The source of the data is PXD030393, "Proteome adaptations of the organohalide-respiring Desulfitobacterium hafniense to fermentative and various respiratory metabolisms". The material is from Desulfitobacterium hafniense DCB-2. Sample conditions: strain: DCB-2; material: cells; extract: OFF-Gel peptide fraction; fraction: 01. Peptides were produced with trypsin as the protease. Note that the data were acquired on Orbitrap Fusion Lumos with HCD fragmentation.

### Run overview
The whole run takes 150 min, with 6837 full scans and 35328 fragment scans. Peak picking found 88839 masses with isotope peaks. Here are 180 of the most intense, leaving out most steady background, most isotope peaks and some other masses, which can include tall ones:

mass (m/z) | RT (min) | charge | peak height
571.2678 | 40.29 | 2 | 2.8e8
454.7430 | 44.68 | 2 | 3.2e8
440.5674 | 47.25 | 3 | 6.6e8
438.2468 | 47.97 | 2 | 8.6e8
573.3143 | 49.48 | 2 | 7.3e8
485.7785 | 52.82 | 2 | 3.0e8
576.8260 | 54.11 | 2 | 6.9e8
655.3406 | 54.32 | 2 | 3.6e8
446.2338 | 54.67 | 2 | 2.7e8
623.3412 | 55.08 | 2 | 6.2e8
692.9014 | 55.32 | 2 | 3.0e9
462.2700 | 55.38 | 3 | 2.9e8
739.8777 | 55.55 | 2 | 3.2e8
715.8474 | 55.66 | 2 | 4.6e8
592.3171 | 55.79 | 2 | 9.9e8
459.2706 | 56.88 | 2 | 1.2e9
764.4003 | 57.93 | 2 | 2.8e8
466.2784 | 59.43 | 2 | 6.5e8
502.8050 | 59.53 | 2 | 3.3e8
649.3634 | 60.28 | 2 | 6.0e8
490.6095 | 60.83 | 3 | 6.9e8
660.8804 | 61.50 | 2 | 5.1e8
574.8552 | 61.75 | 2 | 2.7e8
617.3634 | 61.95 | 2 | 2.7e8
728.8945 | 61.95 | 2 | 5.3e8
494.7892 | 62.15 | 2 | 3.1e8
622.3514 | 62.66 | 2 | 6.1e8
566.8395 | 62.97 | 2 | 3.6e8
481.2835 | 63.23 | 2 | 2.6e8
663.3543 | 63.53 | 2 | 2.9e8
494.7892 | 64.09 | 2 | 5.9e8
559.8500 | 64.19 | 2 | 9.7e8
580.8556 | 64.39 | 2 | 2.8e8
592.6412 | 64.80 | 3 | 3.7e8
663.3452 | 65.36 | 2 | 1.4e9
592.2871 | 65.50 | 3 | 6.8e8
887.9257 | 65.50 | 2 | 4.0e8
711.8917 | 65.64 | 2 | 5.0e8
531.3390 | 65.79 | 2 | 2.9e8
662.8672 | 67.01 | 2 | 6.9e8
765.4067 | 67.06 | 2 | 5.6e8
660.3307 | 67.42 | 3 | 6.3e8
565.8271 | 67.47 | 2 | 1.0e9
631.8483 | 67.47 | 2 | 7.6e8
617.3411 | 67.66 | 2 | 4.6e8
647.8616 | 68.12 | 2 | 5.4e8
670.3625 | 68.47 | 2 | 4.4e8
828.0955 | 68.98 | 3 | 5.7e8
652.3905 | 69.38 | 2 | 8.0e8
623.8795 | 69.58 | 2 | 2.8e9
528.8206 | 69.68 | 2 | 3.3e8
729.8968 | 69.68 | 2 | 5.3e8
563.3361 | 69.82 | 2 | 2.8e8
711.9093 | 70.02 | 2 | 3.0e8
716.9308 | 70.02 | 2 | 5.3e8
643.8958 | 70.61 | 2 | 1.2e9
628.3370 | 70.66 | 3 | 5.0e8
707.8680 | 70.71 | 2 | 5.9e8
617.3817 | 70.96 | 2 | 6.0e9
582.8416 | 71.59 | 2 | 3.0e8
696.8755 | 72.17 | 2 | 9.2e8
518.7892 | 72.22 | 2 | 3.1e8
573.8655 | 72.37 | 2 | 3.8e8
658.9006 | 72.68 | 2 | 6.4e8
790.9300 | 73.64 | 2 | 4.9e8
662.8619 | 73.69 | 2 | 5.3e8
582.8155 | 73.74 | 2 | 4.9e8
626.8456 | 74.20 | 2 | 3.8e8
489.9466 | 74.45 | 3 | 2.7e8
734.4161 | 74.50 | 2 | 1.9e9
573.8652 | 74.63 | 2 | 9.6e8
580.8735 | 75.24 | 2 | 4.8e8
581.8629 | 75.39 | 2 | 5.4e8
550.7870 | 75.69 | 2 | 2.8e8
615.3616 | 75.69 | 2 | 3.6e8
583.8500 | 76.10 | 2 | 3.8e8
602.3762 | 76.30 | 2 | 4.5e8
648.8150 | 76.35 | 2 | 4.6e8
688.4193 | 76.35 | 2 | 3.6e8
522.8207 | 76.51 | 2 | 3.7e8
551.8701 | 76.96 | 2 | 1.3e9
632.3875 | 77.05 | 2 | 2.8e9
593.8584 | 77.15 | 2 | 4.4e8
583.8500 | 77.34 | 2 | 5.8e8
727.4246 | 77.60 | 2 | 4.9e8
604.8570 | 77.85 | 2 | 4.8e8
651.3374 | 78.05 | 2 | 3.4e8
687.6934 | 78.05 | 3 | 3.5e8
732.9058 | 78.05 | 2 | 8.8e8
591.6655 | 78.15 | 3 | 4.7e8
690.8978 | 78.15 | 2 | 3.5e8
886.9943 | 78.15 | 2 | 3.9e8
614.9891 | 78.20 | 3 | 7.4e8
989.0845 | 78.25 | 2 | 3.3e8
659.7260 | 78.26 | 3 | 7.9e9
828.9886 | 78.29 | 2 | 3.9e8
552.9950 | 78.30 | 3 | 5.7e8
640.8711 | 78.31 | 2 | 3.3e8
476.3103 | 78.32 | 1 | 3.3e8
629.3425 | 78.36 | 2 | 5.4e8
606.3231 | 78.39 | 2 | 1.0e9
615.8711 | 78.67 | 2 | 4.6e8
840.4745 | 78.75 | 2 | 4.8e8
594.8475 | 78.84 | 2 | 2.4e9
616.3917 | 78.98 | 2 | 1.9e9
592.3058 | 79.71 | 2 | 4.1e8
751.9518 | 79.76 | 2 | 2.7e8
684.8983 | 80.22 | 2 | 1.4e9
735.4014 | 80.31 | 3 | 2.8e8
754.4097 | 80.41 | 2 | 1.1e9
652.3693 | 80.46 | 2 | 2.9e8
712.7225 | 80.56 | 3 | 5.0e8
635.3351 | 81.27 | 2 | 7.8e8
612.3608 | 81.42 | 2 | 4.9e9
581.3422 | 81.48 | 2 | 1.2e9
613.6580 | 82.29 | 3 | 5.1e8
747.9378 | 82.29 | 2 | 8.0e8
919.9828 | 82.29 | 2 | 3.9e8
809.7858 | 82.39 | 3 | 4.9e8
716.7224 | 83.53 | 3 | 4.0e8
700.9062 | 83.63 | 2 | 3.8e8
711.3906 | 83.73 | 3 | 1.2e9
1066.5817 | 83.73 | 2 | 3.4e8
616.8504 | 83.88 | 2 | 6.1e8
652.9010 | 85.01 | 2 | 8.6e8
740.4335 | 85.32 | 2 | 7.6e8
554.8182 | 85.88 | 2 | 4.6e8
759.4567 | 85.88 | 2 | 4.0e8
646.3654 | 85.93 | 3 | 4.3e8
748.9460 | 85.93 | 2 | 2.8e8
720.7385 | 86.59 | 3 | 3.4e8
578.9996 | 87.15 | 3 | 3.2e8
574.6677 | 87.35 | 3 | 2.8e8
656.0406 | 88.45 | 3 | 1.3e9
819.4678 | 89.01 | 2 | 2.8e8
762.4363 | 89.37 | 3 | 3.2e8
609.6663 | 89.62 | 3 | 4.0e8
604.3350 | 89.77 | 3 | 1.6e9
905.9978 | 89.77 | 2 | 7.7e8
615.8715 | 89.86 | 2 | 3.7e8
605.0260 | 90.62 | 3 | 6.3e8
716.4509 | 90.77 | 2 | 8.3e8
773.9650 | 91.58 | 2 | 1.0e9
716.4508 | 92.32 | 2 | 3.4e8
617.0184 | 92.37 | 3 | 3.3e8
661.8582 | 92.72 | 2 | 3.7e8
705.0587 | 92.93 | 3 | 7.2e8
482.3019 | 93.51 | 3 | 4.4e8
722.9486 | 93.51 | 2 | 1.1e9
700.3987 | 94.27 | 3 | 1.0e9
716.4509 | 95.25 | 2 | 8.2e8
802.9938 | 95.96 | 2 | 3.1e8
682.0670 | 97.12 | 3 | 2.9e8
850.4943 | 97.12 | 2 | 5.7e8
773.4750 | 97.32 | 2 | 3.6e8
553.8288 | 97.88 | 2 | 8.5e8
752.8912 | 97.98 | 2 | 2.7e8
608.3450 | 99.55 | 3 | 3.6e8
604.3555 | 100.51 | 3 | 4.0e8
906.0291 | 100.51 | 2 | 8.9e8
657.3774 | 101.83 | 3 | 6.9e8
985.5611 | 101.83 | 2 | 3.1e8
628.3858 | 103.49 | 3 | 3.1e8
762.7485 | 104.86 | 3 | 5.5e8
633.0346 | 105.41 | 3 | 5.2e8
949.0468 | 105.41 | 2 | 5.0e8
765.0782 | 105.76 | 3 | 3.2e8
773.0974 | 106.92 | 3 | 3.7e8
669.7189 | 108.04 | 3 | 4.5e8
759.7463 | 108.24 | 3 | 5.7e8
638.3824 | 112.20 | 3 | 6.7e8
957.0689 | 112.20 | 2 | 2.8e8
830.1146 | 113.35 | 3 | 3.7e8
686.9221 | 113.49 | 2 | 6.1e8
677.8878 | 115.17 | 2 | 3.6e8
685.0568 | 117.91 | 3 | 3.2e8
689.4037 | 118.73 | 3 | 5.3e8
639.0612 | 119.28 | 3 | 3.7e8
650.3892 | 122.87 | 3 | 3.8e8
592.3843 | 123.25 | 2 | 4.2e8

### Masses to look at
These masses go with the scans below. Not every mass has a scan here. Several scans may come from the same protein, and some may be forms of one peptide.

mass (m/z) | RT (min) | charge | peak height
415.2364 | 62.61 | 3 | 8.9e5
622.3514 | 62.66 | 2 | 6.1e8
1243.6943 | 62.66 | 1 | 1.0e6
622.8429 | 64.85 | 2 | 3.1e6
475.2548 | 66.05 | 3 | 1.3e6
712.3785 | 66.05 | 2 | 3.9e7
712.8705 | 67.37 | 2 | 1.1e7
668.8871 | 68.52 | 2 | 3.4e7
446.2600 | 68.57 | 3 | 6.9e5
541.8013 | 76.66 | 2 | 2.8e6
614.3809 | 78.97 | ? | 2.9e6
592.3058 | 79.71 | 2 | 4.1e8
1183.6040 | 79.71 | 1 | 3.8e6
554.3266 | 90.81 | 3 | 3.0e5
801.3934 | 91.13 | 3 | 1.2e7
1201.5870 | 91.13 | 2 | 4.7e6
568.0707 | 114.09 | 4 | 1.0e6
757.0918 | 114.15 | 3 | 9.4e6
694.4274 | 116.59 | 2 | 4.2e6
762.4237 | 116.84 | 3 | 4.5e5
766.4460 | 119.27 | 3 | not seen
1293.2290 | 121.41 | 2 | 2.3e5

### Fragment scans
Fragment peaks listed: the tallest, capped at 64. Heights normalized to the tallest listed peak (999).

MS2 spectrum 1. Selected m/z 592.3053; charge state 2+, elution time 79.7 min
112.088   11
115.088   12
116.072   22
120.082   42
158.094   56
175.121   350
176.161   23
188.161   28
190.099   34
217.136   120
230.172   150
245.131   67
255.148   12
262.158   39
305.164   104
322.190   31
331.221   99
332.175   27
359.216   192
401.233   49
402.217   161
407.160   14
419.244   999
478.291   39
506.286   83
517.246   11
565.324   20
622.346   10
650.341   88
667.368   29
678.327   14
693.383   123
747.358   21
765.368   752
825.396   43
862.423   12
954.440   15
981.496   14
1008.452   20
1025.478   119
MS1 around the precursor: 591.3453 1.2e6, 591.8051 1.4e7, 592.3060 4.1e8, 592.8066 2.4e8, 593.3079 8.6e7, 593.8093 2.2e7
Marked peaks:
y1 +R 175.12
y2 +F 322.19
y3 +P 419.24
y6 +SGD 678.33
y7 +F 825.40
b1 +(+229.16)-E 359.22
b2 +F 506.29
b4 +SG 650.34
b5 +D 765.37
b6 +P 862.42
y1-NH3 158.09
y2-NH3 305.16
y3-H2O 401.23
y3-NH3 402.22
y4-NH3 517.25
b5-H2O 747.36
a1 331.22
a2 478.29
a3 565.32
a4 622.35
PF-CO internal 217.14
PF internal 245.13
FSGD internal 407.16
immonium R-NH3 112.09
immonium F 120.08
cleaved tag 230.17
Sequence: (+229.16)-EFSGDPFR
How sure: secure
Protein: Uroporphyrinogen decarboxylase (URO-D) domain-containing protein (Dhaf_0721, B8FVZ9)

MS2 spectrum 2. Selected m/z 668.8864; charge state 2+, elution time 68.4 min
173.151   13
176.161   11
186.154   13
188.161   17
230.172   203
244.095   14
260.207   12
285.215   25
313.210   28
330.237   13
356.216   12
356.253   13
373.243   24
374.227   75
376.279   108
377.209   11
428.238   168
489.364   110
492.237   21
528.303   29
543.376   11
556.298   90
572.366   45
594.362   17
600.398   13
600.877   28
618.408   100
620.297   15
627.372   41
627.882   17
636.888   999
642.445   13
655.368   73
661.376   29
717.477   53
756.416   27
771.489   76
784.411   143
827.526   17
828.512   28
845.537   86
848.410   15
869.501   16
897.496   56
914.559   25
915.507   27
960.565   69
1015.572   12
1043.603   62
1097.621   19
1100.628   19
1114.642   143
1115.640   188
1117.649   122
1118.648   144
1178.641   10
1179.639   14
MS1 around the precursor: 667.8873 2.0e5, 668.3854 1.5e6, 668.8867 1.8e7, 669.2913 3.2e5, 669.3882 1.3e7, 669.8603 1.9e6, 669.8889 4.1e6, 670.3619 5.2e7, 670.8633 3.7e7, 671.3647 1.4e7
Marked peaks:
y1 +K(+229.16) 376.28
y2 +L 489.36
y3 +E 618.41
y4 +V 717.48
y5 +Q 845.54
y6 +D 960.57
b1 +(+229.16)-M(+15.99) 377.21
b2 +D 492.24
b3 +Q 620.30
b5 +VE 848.41
y3-H2O 600.40
y5-H2O 827.53
y5-NH3 828.51
b2-CH4SO 428.24
b3-CH4SO 556.30
b4-CH4SO 655.37
b5-CH4SO 784.41
b6-CH4SO 897.50
precursor-CH4SO++ 636.89
cleaved tag 230.17
Sequence: (+229.16)-M(+15.99)DQVELK(+229.16)
How sure: secure
Protein: DUF4446 domain-containing protein (Dhaf_4951, B8G0K7)

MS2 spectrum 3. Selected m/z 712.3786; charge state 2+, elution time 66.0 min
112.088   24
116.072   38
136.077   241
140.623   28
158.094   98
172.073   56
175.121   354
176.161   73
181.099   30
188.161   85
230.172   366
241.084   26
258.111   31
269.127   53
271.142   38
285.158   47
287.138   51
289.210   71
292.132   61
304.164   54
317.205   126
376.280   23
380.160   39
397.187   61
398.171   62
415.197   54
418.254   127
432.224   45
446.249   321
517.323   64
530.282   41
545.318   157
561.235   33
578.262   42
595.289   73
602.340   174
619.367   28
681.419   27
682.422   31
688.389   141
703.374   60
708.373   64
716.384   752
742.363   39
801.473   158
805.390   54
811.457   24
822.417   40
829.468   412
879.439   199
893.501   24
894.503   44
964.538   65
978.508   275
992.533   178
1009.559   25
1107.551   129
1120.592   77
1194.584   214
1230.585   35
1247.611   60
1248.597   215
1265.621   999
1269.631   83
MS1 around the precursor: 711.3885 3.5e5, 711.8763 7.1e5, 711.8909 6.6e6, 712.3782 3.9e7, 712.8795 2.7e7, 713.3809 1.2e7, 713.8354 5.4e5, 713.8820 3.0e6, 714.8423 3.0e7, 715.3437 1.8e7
Marked peaks:
y1 +R 175.12
y2 +E 304.16
y3 +Q 432.22
y4 +Y 595.29
y5 +L 708.37
y6 +N 822.42
y7 +G 879.44
y8 +V 978.51
y9 +E 1107.55
b1 +(+229.16)-S 317.21
b2 +E 446.25
b3 +V 545.32
b4 +G 602.34
b5 +N 716.38
b6 +L 829.47
b7 +Y 992.53
b8 +Q 1120.59
y1-NH3 158.09
y2-NH3 287.14
y3-NH3 415.20
y4-NH3 578.26
y6-NH3 805.39
b6-H2O 811.46
a1 289.21
a2 418.25
a3 517.32
a5 688.39
a6 801.47
a7 964.54
precursor-H2O++ 703.37
GN internal 172.07
QE internal 258.11
VGN internal 271.14
GNL internal 285.16
YQ internal 292.13
immonium R-NH3 112.09
immonium Y 136.08
cleaved tag 230.17
Sequence: (+229.16)-SEVGNLYQER
How sure: secure
Protein: Uroporphyrinogen decarboxylase (URO-D) domain-containing protein (Dhaf_0721, B8FVZ9)
Likely also present: (+229.16)-EGNPDFSAK(+229.16)/2 at m/z 711.89, with y1 376.28, b3 530.28, y4 681.42, b5 742.36, y6 893.50

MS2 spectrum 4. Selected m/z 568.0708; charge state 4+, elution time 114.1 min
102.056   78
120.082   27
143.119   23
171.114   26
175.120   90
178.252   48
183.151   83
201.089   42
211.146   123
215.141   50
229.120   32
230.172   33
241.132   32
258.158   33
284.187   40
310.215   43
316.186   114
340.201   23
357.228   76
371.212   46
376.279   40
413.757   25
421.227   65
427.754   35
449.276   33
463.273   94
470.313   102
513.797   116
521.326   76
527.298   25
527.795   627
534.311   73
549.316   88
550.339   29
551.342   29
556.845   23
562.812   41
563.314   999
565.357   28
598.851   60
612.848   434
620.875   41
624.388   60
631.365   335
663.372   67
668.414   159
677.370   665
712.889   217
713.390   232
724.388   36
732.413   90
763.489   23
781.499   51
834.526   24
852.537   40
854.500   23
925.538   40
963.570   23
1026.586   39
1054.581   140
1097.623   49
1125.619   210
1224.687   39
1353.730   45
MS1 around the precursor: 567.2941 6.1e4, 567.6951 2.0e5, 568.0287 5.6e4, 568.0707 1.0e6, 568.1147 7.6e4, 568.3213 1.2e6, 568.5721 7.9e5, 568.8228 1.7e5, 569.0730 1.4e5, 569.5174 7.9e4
Marked peaks:
y1 +R 175.12
y3 +VM(+15.99) 421.23
y4 +L 534.31
y5 +P 631.37
y5++ 316.19
y6 +T 732.41
b4++ 371.21
b5 +L 854.50
b5++ 427.75
b6 +A 925.54
b6++ 463.27
b7 +E 1054.58
b7++ 527.80
b8 +A 1125.62
b8++ 563.31
b9 +V 1224.69
b9++ 612.85
b10 +E 1353.73
b10++ 677.37
b11++ +A 712.89
y2-CH4SO 258.16
y3-CH4SO 357.23
y4-CH4SO 470.31
y5-CH4SO++ 284.19
y6-CH4SO 668.41
y7-CH4SO 781.50
y8-CH4SO 852.54
b4-NH3 724.39
a7 1026.59
a8 1097.62
AV-CO internal 143.12
AV internal 171.11
PL-CO internal 183.15
AE internal 201.09
PL internal 211.15
LT internal 215.14
VE internal 229.12
PLV internal 310.22
immonium E 102.06
cleaved tag 230.17
b11++ isotope 713.39
Sequence: (+229.16)-RPEELAEAVEALTPLVM(+15.99)R
How sure: secure
Protein: Uroporphyrinogen decarboxylase (URO-D) domain-containing protein (Dhaf_0721, B8FVZ9)

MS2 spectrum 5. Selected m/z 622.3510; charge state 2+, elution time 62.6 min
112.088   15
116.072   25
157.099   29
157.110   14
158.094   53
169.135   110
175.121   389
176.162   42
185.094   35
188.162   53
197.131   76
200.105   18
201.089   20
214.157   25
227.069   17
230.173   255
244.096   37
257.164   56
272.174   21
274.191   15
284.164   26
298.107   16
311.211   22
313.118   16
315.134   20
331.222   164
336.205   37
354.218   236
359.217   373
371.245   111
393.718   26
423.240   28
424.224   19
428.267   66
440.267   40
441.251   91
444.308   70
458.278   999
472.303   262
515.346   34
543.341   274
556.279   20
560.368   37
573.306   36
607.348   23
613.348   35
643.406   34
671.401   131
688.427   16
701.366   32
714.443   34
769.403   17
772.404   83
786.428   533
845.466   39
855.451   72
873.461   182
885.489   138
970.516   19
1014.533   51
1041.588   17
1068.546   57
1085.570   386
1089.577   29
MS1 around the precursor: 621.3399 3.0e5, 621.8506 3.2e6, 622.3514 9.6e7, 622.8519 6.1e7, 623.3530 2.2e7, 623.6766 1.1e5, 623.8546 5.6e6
Marked peaks:
y1 +R 175.12
y2 +V 274.19
y3 +P 371.25
y4 +S 458.28
y5 +D 573.31
y6 +Q 701.37
y7 +A 772.40
y8 +L 885.49
b1 +(+229.16)-E 359.22
b2 +L 472.30
b3 +A 543.34
b4 +Q 671.40
b5 +D 786.43
b6 +S 873.46
b7 +P 970.52
y1-H2O 157.11
y1-NH3 158.09
y2-NH3 257.16
y3-NH3 354.22
y4-H2O 440.27
y4-NH3 441.25
y5-NH3 556.28
b5-NH3 769.40
b6-H2O 855.45
a1 331.22
a2 444.31
a3 515.35
a4 643.41
a6 845.47
precursor-H2O++ 613.35
SP-CO internal 157.10
PV-CO internal 169.14
SP internal 185.09
PV internal 197.13
AQ internal 200.11
QD internal 244.10
SPV internal 284.16
AQD internal 315.13
immonium R-NH3 112.09
cleaved tag 230.17
Sequence: (+229.16)-ELAQDSPVR
How sure: secure
Protein: Uroporphyrinogen decarboxylase (URO-D) domain-containing protein (Dhaf_0721, B8FVZ9)

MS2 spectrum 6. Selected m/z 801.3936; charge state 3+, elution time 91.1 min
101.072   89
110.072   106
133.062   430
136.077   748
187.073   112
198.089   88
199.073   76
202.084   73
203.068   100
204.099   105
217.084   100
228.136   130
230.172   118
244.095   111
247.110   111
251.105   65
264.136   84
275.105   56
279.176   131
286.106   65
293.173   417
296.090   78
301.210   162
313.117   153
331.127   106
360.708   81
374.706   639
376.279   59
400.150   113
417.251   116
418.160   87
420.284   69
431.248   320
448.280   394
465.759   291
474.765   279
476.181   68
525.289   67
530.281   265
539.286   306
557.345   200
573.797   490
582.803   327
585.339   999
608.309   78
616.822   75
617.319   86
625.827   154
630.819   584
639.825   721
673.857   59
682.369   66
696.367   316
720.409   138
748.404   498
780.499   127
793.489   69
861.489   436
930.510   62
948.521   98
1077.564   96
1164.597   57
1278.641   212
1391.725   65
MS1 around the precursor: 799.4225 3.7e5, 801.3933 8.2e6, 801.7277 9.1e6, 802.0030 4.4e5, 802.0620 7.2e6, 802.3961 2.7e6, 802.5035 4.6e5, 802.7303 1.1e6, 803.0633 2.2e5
Marked peaks:
y1 +N 133.06
y2 +A 204.10
b1 +(+229.16)-A 301.21
b2 +F 448.28
b3 +H 585.34
b3++ 293.17
b4 +Y 748.40
b4++ 374.71
b5 +L 861.49
b5++ 431.25
b6 +S 948.52
b6++ 474.77
b7 +E 1077.56
b7++ 539.29
b8 +S 1164.60
b8++ 582.80
b9 +N 1278.64
b9++ 639.83
b10 +I 1391.73
b10++ 696.37
y2-NH3 187.07
b6-H2O 930.51
b6-H2O++ 465.76
b7-H2O++ 530.28
b8-H2O++ 573.80
b9-H2O++ 630.82
a2 420.28
a3 557.35
a4 720.41
SE-H2O internal 199.07
SN internal 202.08
SD internal 203.07
SE internal 217.08
NI internal 228.14
DQ internal 244.10
YS internal 251.11
ESN-H2O internal 313.12
ESN internal 331.13
SESN internal 418.16
immonium Q 101.07
immonium H 110.07
immonium Y 136.08
cleaved tag 230.17
Sequence: (+229.16)-AFHYLSESNIVQYSDQSAN
How sure: secure
Protein: Uroporphyrinogen decarboxylase (URO-D) domain-containing protein (Dhaf_0721, B8FVZ9)

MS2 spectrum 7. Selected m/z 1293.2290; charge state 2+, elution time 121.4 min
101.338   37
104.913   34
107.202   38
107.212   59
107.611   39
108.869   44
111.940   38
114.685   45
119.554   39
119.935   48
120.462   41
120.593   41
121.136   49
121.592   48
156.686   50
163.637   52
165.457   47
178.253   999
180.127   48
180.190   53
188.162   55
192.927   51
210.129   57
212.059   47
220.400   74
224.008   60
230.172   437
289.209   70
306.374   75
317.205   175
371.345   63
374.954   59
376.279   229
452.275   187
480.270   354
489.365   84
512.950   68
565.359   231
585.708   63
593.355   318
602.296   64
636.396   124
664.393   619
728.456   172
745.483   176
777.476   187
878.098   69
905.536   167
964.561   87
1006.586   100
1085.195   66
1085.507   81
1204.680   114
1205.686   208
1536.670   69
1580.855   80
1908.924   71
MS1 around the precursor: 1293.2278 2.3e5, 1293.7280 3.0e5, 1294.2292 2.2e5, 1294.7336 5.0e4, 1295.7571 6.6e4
Marked peaks:
y1 +K(+229.16) 376.28
y2 +L 489.37
y4 +QQ 745.48
y9 1204.68
b1 +(+229.16)-S 317.21
b2 +Y 480.27
b3 +L 593.36
b4 +A 664.39
b5 +L 777.48
b6 +Q 905.54
b7 +T 1006.59
y4-NH3 728.46
a1 289.21
a2 452.28
a3 565.36
a4 636.40
cleaved tag 230.17
Sequence: (+229.16)-SYLALQTFLDGSSLDQQLK(+229.16)
How sure: secure
Protein: DUF4446 domain-containing protein (Dhaf_4951, B8G0K7)

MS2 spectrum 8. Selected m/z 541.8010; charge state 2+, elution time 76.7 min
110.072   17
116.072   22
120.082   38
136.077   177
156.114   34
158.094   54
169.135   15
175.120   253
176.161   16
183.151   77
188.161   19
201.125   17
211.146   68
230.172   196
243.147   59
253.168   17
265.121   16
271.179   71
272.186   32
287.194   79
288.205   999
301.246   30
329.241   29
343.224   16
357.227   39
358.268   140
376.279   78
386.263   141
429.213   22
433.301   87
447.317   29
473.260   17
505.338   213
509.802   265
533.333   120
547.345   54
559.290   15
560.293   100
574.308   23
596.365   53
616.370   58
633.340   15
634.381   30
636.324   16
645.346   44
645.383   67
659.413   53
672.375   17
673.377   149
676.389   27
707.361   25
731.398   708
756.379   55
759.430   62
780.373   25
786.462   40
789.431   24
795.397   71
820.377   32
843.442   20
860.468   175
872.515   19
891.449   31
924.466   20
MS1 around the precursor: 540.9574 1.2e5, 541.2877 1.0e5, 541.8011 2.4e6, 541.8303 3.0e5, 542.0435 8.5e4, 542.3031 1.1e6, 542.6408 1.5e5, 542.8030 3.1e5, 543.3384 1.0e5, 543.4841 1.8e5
Marked peaks:
y1 +R 175.12
y2 +I 288.21
b1 +(+229.16)-G 287.19
b2 +V 386.26
b3 +F 533.33
b5 +M(+15.99)D 795.40
y1-NH3 158.09
y2-NH3 271.18
y5-CH4SO 633.34
b4-CH4SO 616.37
b5-CH4SO 731.40
a2 358.27
a3 505.34
precursor-CH4SO++ 509.80
immonium F 120.08
cleaved tag 230.17
Sequence: (+229.16)-GVFM(+15.99)DIR
How sure: favoured
Protein: Uroporphyrinogen decarboxylase (URO-D) domain-containing protein (Dhaf_0721, B8FVZ9), if the peptide is right

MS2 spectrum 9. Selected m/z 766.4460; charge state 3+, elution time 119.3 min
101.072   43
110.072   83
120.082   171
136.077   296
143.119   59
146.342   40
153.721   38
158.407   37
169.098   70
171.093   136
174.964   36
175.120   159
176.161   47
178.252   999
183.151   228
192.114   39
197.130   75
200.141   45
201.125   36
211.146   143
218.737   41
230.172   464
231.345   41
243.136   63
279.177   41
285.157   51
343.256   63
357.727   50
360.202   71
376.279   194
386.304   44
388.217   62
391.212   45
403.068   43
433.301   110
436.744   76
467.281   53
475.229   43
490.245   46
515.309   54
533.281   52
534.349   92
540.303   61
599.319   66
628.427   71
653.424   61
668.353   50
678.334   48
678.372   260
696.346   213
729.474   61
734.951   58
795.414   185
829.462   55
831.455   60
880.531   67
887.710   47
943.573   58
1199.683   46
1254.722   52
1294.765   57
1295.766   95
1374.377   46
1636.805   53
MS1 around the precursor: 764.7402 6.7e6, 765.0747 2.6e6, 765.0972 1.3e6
Marked peaks:
y1 +R 175.12
y3 +NA 360.20
y4 +D 475.23
y7 +LQI 829.46
b1 +(+229.16)-I 343.26
b4 +LTA 628.43
b5 +T 729.47
b7 +VD 943.57
immonium Q 101.07
cleaved tag 230.17
Sequence: (+229.16)-ILTATVDNANILLQIDNAR
How sure: probable
Protein: Keratin, type I cytoskeletal 17 (KRT17, Q04695, Homo sapiens) (or a close relative), a common contaminant

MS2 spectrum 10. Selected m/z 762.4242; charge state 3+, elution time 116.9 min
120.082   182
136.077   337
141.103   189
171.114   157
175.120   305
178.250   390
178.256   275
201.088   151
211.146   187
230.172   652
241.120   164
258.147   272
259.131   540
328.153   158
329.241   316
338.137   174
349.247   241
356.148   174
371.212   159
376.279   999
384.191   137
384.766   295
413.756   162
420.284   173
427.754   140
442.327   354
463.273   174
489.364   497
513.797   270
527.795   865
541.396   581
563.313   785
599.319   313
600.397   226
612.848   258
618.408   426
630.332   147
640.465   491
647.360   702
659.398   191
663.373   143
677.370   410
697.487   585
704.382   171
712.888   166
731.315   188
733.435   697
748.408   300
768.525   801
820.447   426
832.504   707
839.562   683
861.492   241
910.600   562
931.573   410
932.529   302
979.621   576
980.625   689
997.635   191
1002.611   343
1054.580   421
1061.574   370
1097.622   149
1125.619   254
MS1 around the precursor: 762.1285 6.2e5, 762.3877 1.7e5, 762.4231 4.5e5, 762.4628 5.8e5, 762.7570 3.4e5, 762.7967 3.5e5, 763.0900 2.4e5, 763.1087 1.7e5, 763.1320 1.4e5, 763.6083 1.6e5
Relative to scan 4, this peptide measures about 16.00 Da heavier. Recurring here: scan 4's b7, b7++, b8, b8++, b9++, b10++, b11++ and y1. Moved by the same mass: that scan's y5 to 647.36, y6 to 748.41.
Marked peaks:
y1 +R 175.12
y5 647.36
y6 +T 748.41
y7 +L 861.49
y8 +A 932.53
y9 +E 1061.57
b4++ 371.21
b5++ +L 427.75
b6++ +A 463.27
b7 +E 1054.58
b7++ 527.80
b8 +A 1125.62
b8++ 563.31
b9++ +V 612.85
b10++ +E 677.37
b11++ +A 712.89
y5-NH3 630.33
b11-NH3++ 704.38
a8 1097.62
PEE-H2O internal 338.14
PEE internal 356.15
cleaved tag 230.17
Sequence: (+229.16)-RPEELAEAVEALTPLVM(+31.99)R
How sure: probable
Protein: Uroporphyrinogen decarboxylase (URO-D) domain-containing protein (Dhaf_0721, B8FVZ9)

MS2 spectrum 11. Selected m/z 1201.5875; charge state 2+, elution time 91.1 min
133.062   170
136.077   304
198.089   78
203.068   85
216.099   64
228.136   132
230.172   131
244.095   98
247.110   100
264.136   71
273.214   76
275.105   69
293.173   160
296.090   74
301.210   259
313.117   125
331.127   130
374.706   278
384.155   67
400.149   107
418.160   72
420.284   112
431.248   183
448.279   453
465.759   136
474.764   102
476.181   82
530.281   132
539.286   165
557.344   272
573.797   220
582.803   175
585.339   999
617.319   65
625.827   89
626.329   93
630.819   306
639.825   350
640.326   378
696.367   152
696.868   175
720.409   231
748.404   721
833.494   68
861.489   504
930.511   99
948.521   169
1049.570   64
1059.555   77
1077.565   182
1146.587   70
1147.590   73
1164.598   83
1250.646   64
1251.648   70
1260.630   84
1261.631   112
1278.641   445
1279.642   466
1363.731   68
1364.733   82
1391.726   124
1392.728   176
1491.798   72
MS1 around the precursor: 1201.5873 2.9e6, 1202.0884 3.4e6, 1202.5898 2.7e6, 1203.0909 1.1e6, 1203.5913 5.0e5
Same neutral mass as scan 6, in a different charge state and at about the same time. The peaks in common include scan 6's b6, b7, b8, b9, b9++, b10, b10++ and y1.
Marked peaks:
y1 +N 133.06
b1 +(+229.16)-A 301.21
b2 +F 448.28
b3 +H 585.34
b4 +Y 748.40
b5 +L 861.49
b6 +S 948.52
b7 +E 1077.57
b8 +S 1164.60
b9 +N 1278.64
b9++ 639.83
b10 +I 1391.73
b10++ 696.37
b6-H2O 930.51
b7-H2O 1059.56
b8-H2O 1146.59
b9-H2O 1260.63
b9-H2O++ 630.82
a1 273.21
a2 420.28
a3 557.34
a4 720.41
a5 833.49
a7 1049.57
a9 1250.65
a10 1363.73
QS-H2O internal 198.09
SD internal 203.07
QS internal 216.10
NI internal 228.14
DQ internal 244.10
ESN-H2O internal 313.12
ESN internal 331.13
SESN internal 418.16
immonium Y 136.08
cleaved tag 230.17
b9++ isotope 640.33
b10++ isotope 696.87
b8-H2O isotope 1147.59
a9 isotope 1251.65
b9-H2O isotope 1261.63
b9 isotope 1279.64
a10 isotope 1364.73
b10 isotope 1392.73
Sequence: (+229.16)-AFHYLSESNIVQYSDQSAN
How sure: secure
Protein: Uroporphyrinogen decarboxylase (URO-D) domain-containing protein (Dhaf_0721, B8FVZ9)

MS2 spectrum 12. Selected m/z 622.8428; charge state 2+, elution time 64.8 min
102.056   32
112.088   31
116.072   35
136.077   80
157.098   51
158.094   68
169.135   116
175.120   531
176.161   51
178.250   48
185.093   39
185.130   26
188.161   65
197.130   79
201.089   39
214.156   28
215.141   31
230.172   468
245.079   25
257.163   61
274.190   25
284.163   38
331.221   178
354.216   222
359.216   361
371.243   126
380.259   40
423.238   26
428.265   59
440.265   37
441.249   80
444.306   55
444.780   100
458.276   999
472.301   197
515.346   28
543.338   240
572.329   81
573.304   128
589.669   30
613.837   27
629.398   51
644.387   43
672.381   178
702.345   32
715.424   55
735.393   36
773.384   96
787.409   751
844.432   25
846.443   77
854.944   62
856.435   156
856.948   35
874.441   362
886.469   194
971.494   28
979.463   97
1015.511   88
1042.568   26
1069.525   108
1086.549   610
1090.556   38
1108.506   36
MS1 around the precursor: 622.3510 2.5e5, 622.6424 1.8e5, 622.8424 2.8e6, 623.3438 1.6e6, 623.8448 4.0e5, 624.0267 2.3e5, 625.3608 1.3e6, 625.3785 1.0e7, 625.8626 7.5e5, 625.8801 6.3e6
Against scan 5, the neutral mass is about 0.98 Da heavier. Recurring here: scan 5's b1, b2, b3, y1, y2, y3, y4 and y5. Shifted by that mass: scan 5's b4 to 672.38, b5 to 787.41, b6 to 874.44, b7 to 971.49, y6 to 702.35.
Marked peaks:
y1 +R 175.12
y2 +V 274.19
y3 +P 371.24
y4 +S 458.28
y5 +D 573.30
y6 +Q(+0.98) 702.35
y7 +A 773.38
y8 +L 886.47
b1 +(+229.16)-E 359.22
b2 +L 472.30
b3 +A 543.34
b4 +Q(+0.98) 672.38
b5 +D 787.41
b6 +S 874.44
b7 +P 971.49
y1-NH3 158.09
y2-NH3 257.16
y3-NH3 354.22
y4-H2O 440.27
y4-NH3 441.25
b6-H2O 856.44
a1 331.22
a2 444.31
a3 515.35
a4 644.39
a6 846.44
precursor-H2O++ 613.84
SP-CO internal 157.10
PV-CO internal 169.14
SP internal 185.09
LA internal 185.13
PV internal 197.13
AQ(+0.98) internal 201.09
Q(+0.98)D internal 245.08
SPV internal 284.16
immonium E 102.06
immonium R-NH3 112.09
cleaved tag 230.17
Sequence: (+229.16)-ELAQ(+0.98)DSPVR
How sure: secure
Protein: Uroporphyrinogen decarboxylase (URO-D) domain-containing protein (Dhaf_0721, B8FVZ9)

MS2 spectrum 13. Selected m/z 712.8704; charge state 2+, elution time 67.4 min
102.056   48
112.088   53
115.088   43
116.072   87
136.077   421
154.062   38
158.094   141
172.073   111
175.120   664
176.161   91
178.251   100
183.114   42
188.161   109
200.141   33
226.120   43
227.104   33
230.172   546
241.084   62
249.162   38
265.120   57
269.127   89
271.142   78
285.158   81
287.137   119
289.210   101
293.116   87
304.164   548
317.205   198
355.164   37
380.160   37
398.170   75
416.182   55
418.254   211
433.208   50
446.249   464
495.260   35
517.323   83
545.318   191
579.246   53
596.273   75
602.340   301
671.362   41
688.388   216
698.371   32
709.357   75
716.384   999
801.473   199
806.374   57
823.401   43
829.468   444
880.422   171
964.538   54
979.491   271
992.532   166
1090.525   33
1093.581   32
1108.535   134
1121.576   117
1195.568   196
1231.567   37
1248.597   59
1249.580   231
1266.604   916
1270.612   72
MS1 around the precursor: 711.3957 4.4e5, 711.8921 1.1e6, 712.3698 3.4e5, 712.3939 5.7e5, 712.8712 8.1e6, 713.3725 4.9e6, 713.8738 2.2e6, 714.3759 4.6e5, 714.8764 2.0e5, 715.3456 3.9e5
Compared with scan 3, the neutral mass is about 0.98 Da heavier. Shared peaks include scan 3's b2, b3, b4, b5, b6, b7, y1 and y2. Moved by the same mass: scan 3's b8 to 1121.58, y3 to 433.21, y4 to 596.27, y5 to 709.36, y6 to 823.40.
Marked peaks:
y1 +R 175.12
y2 +E 304.16
y3 +Q(+0.98) 433.21
y4 +Y 596.27
y5 +L 709.36
y6 +N 823.40
y7 +G 880.42
y8 +V 979.49
y9 +E 1108.54
b1 +(+229.16)-S 317.21
b2 +E 446.25
b3 +V 545.32
b4 +G 602.34
b5 +N 716.38
b6 +L 829.47
b7 +Y 992.53
b8 +Q(+0.98) 1121.58
y1-NH3 158.09
y2-NH3 287.14
y3-NH3 416.18
y4-NH3 579.25
y6-NH3 806.37
y9-H2O 1090.53
b5-H2O 698.37
a1 289.21
a2 418.25
a3 517.32
a5 688.39
a6 801.47
a7 964.54
a8 1093.58
GN internal 172.07
YQ(+0.98)-CO internal 265.12
VGN internal 271.14
GNL internal 285.16
YQ(+0.98) internal 293.12
immonium E 102.06
immonium R-NH3 112.09
immonium Y 136.08
cleaved tag 230.17
Sequence: (+229.16)-SEVGNLYQ(+0.98)ER
How sure: secure
Protein: Uroporphyrinogen decarboxylase (URO-D) domain-containing protein (Dhaf_0721, B8FVZ9)

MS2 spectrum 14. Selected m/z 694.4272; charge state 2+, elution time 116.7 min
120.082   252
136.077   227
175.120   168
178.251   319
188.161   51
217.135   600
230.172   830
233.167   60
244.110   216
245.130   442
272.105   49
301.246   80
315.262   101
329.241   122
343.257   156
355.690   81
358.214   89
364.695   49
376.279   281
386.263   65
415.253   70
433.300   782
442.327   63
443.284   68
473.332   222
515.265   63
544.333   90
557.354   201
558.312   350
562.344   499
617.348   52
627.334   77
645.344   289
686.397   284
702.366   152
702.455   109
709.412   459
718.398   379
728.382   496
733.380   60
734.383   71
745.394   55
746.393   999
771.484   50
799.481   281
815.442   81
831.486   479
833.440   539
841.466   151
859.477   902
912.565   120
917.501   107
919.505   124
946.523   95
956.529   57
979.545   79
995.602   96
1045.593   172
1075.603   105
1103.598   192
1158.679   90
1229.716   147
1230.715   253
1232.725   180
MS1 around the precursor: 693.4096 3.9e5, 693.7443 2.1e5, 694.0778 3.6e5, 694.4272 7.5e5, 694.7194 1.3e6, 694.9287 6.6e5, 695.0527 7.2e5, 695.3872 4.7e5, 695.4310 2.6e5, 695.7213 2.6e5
Marked peaks:
y1 +R 175.12
y6 702.46
y8 +DE 946.52
y9 +V 1045.59
b1 +(+229.16)-L 343.26
b2 +V 442.33
b3 +D 557.35
b4 +E 686.40
b5 +L 799.48
b6 +L 912.57
y3-NH3 358.21
b7-H2O 995.60
a1 315.26
a5 771.48
cleaved tag 230.17
Sequence: (+229.16)-LVDELLTLSR
How sure: secure
Protein: histidine kinase (Dhaf_4049, B8FT43)

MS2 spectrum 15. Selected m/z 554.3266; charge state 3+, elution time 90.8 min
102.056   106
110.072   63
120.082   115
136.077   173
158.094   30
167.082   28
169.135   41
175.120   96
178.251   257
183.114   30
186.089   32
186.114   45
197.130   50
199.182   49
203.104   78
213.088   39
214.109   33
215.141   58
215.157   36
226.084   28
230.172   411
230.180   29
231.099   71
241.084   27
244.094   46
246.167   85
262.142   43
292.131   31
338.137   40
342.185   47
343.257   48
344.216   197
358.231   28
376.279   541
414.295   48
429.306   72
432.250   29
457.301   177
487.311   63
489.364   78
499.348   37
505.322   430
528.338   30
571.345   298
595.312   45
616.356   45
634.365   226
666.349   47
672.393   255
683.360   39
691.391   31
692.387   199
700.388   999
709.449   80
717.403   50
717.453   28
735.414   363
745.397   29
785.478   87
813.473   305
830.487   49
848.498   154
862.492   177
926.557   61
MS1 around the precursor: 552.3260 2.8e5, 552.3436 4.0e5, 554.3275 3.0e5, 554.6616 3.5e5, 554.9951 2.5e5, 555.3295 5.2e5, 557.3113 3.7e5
Marked peaks:
y1 +K(+229.16) 376.28
y2 +E 505.32
y3 +E 634.37
y4 +T 735.41
y5 +L 848.50
b1 +(+229.16)-N 344.22
b2 +I 457.30
b3 +N 571.35
b4 +E 700.39
b5 +I 813.47
b6 +L 926.56
y2-H2O 487.31
y3-H2O 616.36
y4-H2O 717.40
y5-H2O 830.49
b4-NH3 683.36
a2 429.31
a4 672.39
a5 785.48
LT-H2O internal 197.13
TE-CO internal 203.10
TE-H2O internal 213.09
LT internal 215.14
NE-H2O internal 226.08
TE internal 231.10
NE internal 244.09
immonium E 102.06
cleaved tag 230.17
Sequence: (+229.16)-NINEILTEEK(+229.16)
How sure: secure
Protein: Prokaryotic membrane lipoprotein lipid attachment site profile (Dhaf_4246, B8FUI3)

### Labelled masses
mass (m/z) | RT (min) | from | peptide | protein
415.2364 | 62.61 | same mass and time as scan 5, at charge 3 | (+229.16)-ELAQDSPVR | Uroporphyrinogen decarboxylase (URO-D) domain-containing protein (B8FVZ9)
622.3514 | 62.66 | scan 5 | (+229.16)-ELAQDSPVR | Uroporphyrinogen decarboxylase (URO-D) domain-containing protein (B8FVZ9)
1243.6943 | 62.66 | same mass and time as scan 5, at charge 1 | (+229.16)-ELAQDSPVR | Uroporphyrinogen decarboxylase (URO-D) domain-containing protein (B8FVZ9)
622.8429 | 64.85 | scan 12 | (+229.16)-ELAQ(+0.98)DSPVR | Uroporphyrinogen decarboxylase (URO-D) domain-containing protein (B8FVZ9)
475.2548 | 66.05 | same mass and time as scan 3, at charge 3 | (+229.16)-SEVGNLYQER | Uroporphyrinogen decarboxylase (URO-D) domain-containing protein (B8FVZ9)
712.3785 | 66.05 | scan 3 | (+229.16)-SEVGNLYQER | Uroporphyrinogen decarboxylase (URO-D) domain-containing protein (B8FVZ9)
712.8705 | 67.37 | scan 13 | (+229.16)-SEVGNLYQ(+0.98)ER | Uroporphyrinogen decarboxylase (URO-D) domain-containing protein (B8FVZ9)
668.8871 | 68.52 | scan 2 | (+229.16)-M(+15.99)DQVELK(+229.16) | DUF4446 domain-containing protein (B8G0K7)
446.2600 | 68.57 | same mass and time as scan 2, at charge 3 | (+229.16)-M(+15.99)DQVELK(+229.16) | DUF4446 domain-containing protein (B8G0K7)
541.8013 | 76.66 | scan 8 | (+229.16)-GVFM(+15.99)DIR (uncertain) | Uroporphyrinogen decarboxylase (URO-D) domain-containing protein (B8FVZ9), if the peptide is right
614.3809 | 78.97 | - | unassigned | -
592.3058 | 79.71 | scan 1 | (+229.16)-EFSGDPFR | Uroporphyrinogen decarboxylase (URO-D) domain-containing protein (B8FVZ9)
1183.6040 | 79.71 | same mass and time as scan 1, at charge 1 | (+229.16)-EFSGDPFR | Uroporphyrinogen decarboxylase (URO-D) domain-containing protein (B8FVZ9)
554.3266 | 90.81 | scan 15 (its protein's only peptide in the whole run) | (+229.16)-NINEILTEEK(+229.16) | Prokaryotic membrane lipoprotein lipid attachment site profile (B8FUI3) (rests on one peptide)
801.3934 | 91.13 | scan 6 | (+229.16)-AFHYLSESNIVQYSDQSAN | Uroporphyrinogen decarboxylase (URO-D) domain-containing protein (B8FVZ9)
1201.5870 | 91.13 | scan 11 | (+229.16)-AFHYLSESNIVQYSDQSAN | Uroporphyrinogen decarboxylase (URO-D) domain-containing protein (B8FVZ9)
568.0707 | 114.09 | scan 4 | (+229.16)-RPEELAEAVEALTPLVM(+15.99)R | Uroporphyrinogen decarboxylase (URO-D) domain-containing protein (B8FVZ9)
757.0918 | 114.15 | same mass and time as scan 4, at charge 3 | (+229.16)-RPEELAEAVEALTPLVM(+15.99)R | Uroporphyrinogen decarboxylase (URO-D) domain-containing protein (B8FVZ9)
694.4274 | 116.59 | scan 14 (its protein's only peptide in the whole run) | (+229.16)-LVDELLTLSR | histidine kinase (B8FT43) (rests on one peptide)
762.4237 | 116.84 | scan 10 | (+229.16)-RPEELAEAVEALTPLVM(+31.99)R | Uroporphyrinogen decarboxylase (URO-D) domain-containing protein (B8FVZ9)
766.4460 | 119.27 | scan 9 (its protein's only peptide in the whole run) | (+229.16)-ILTATVDNANILLQIDNAR | KRT17 of Homo sapiens (or a close relative), a contaminant (rests on one peptide)
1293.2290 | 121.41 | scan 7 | (+229.16)-SYLALQTFLDGSSLDQQLK(+229.16) | DUF4446 domain-containing protein (B8G0K7)

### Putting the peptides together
- Scans 1, 3, 4, 5, 6, 10, 11, 12 and 13: 5 peptides of Uroporphyrinogen decarboxylase (URO-D) domain-containing protein (Dhaf_0721, B8FVZ9). These scans cover residues 2-11, 89-107, 116-123, 136-144 and 207-224 of its 391 residues. Scan 8 may belong here too.
- Scans 2 and 7: 2 peptides of DUF4446 domain-containing protein (Dhaf_4951, B8G0K7). These scans cover residues 41-59 and 79-85 of its 166 residues.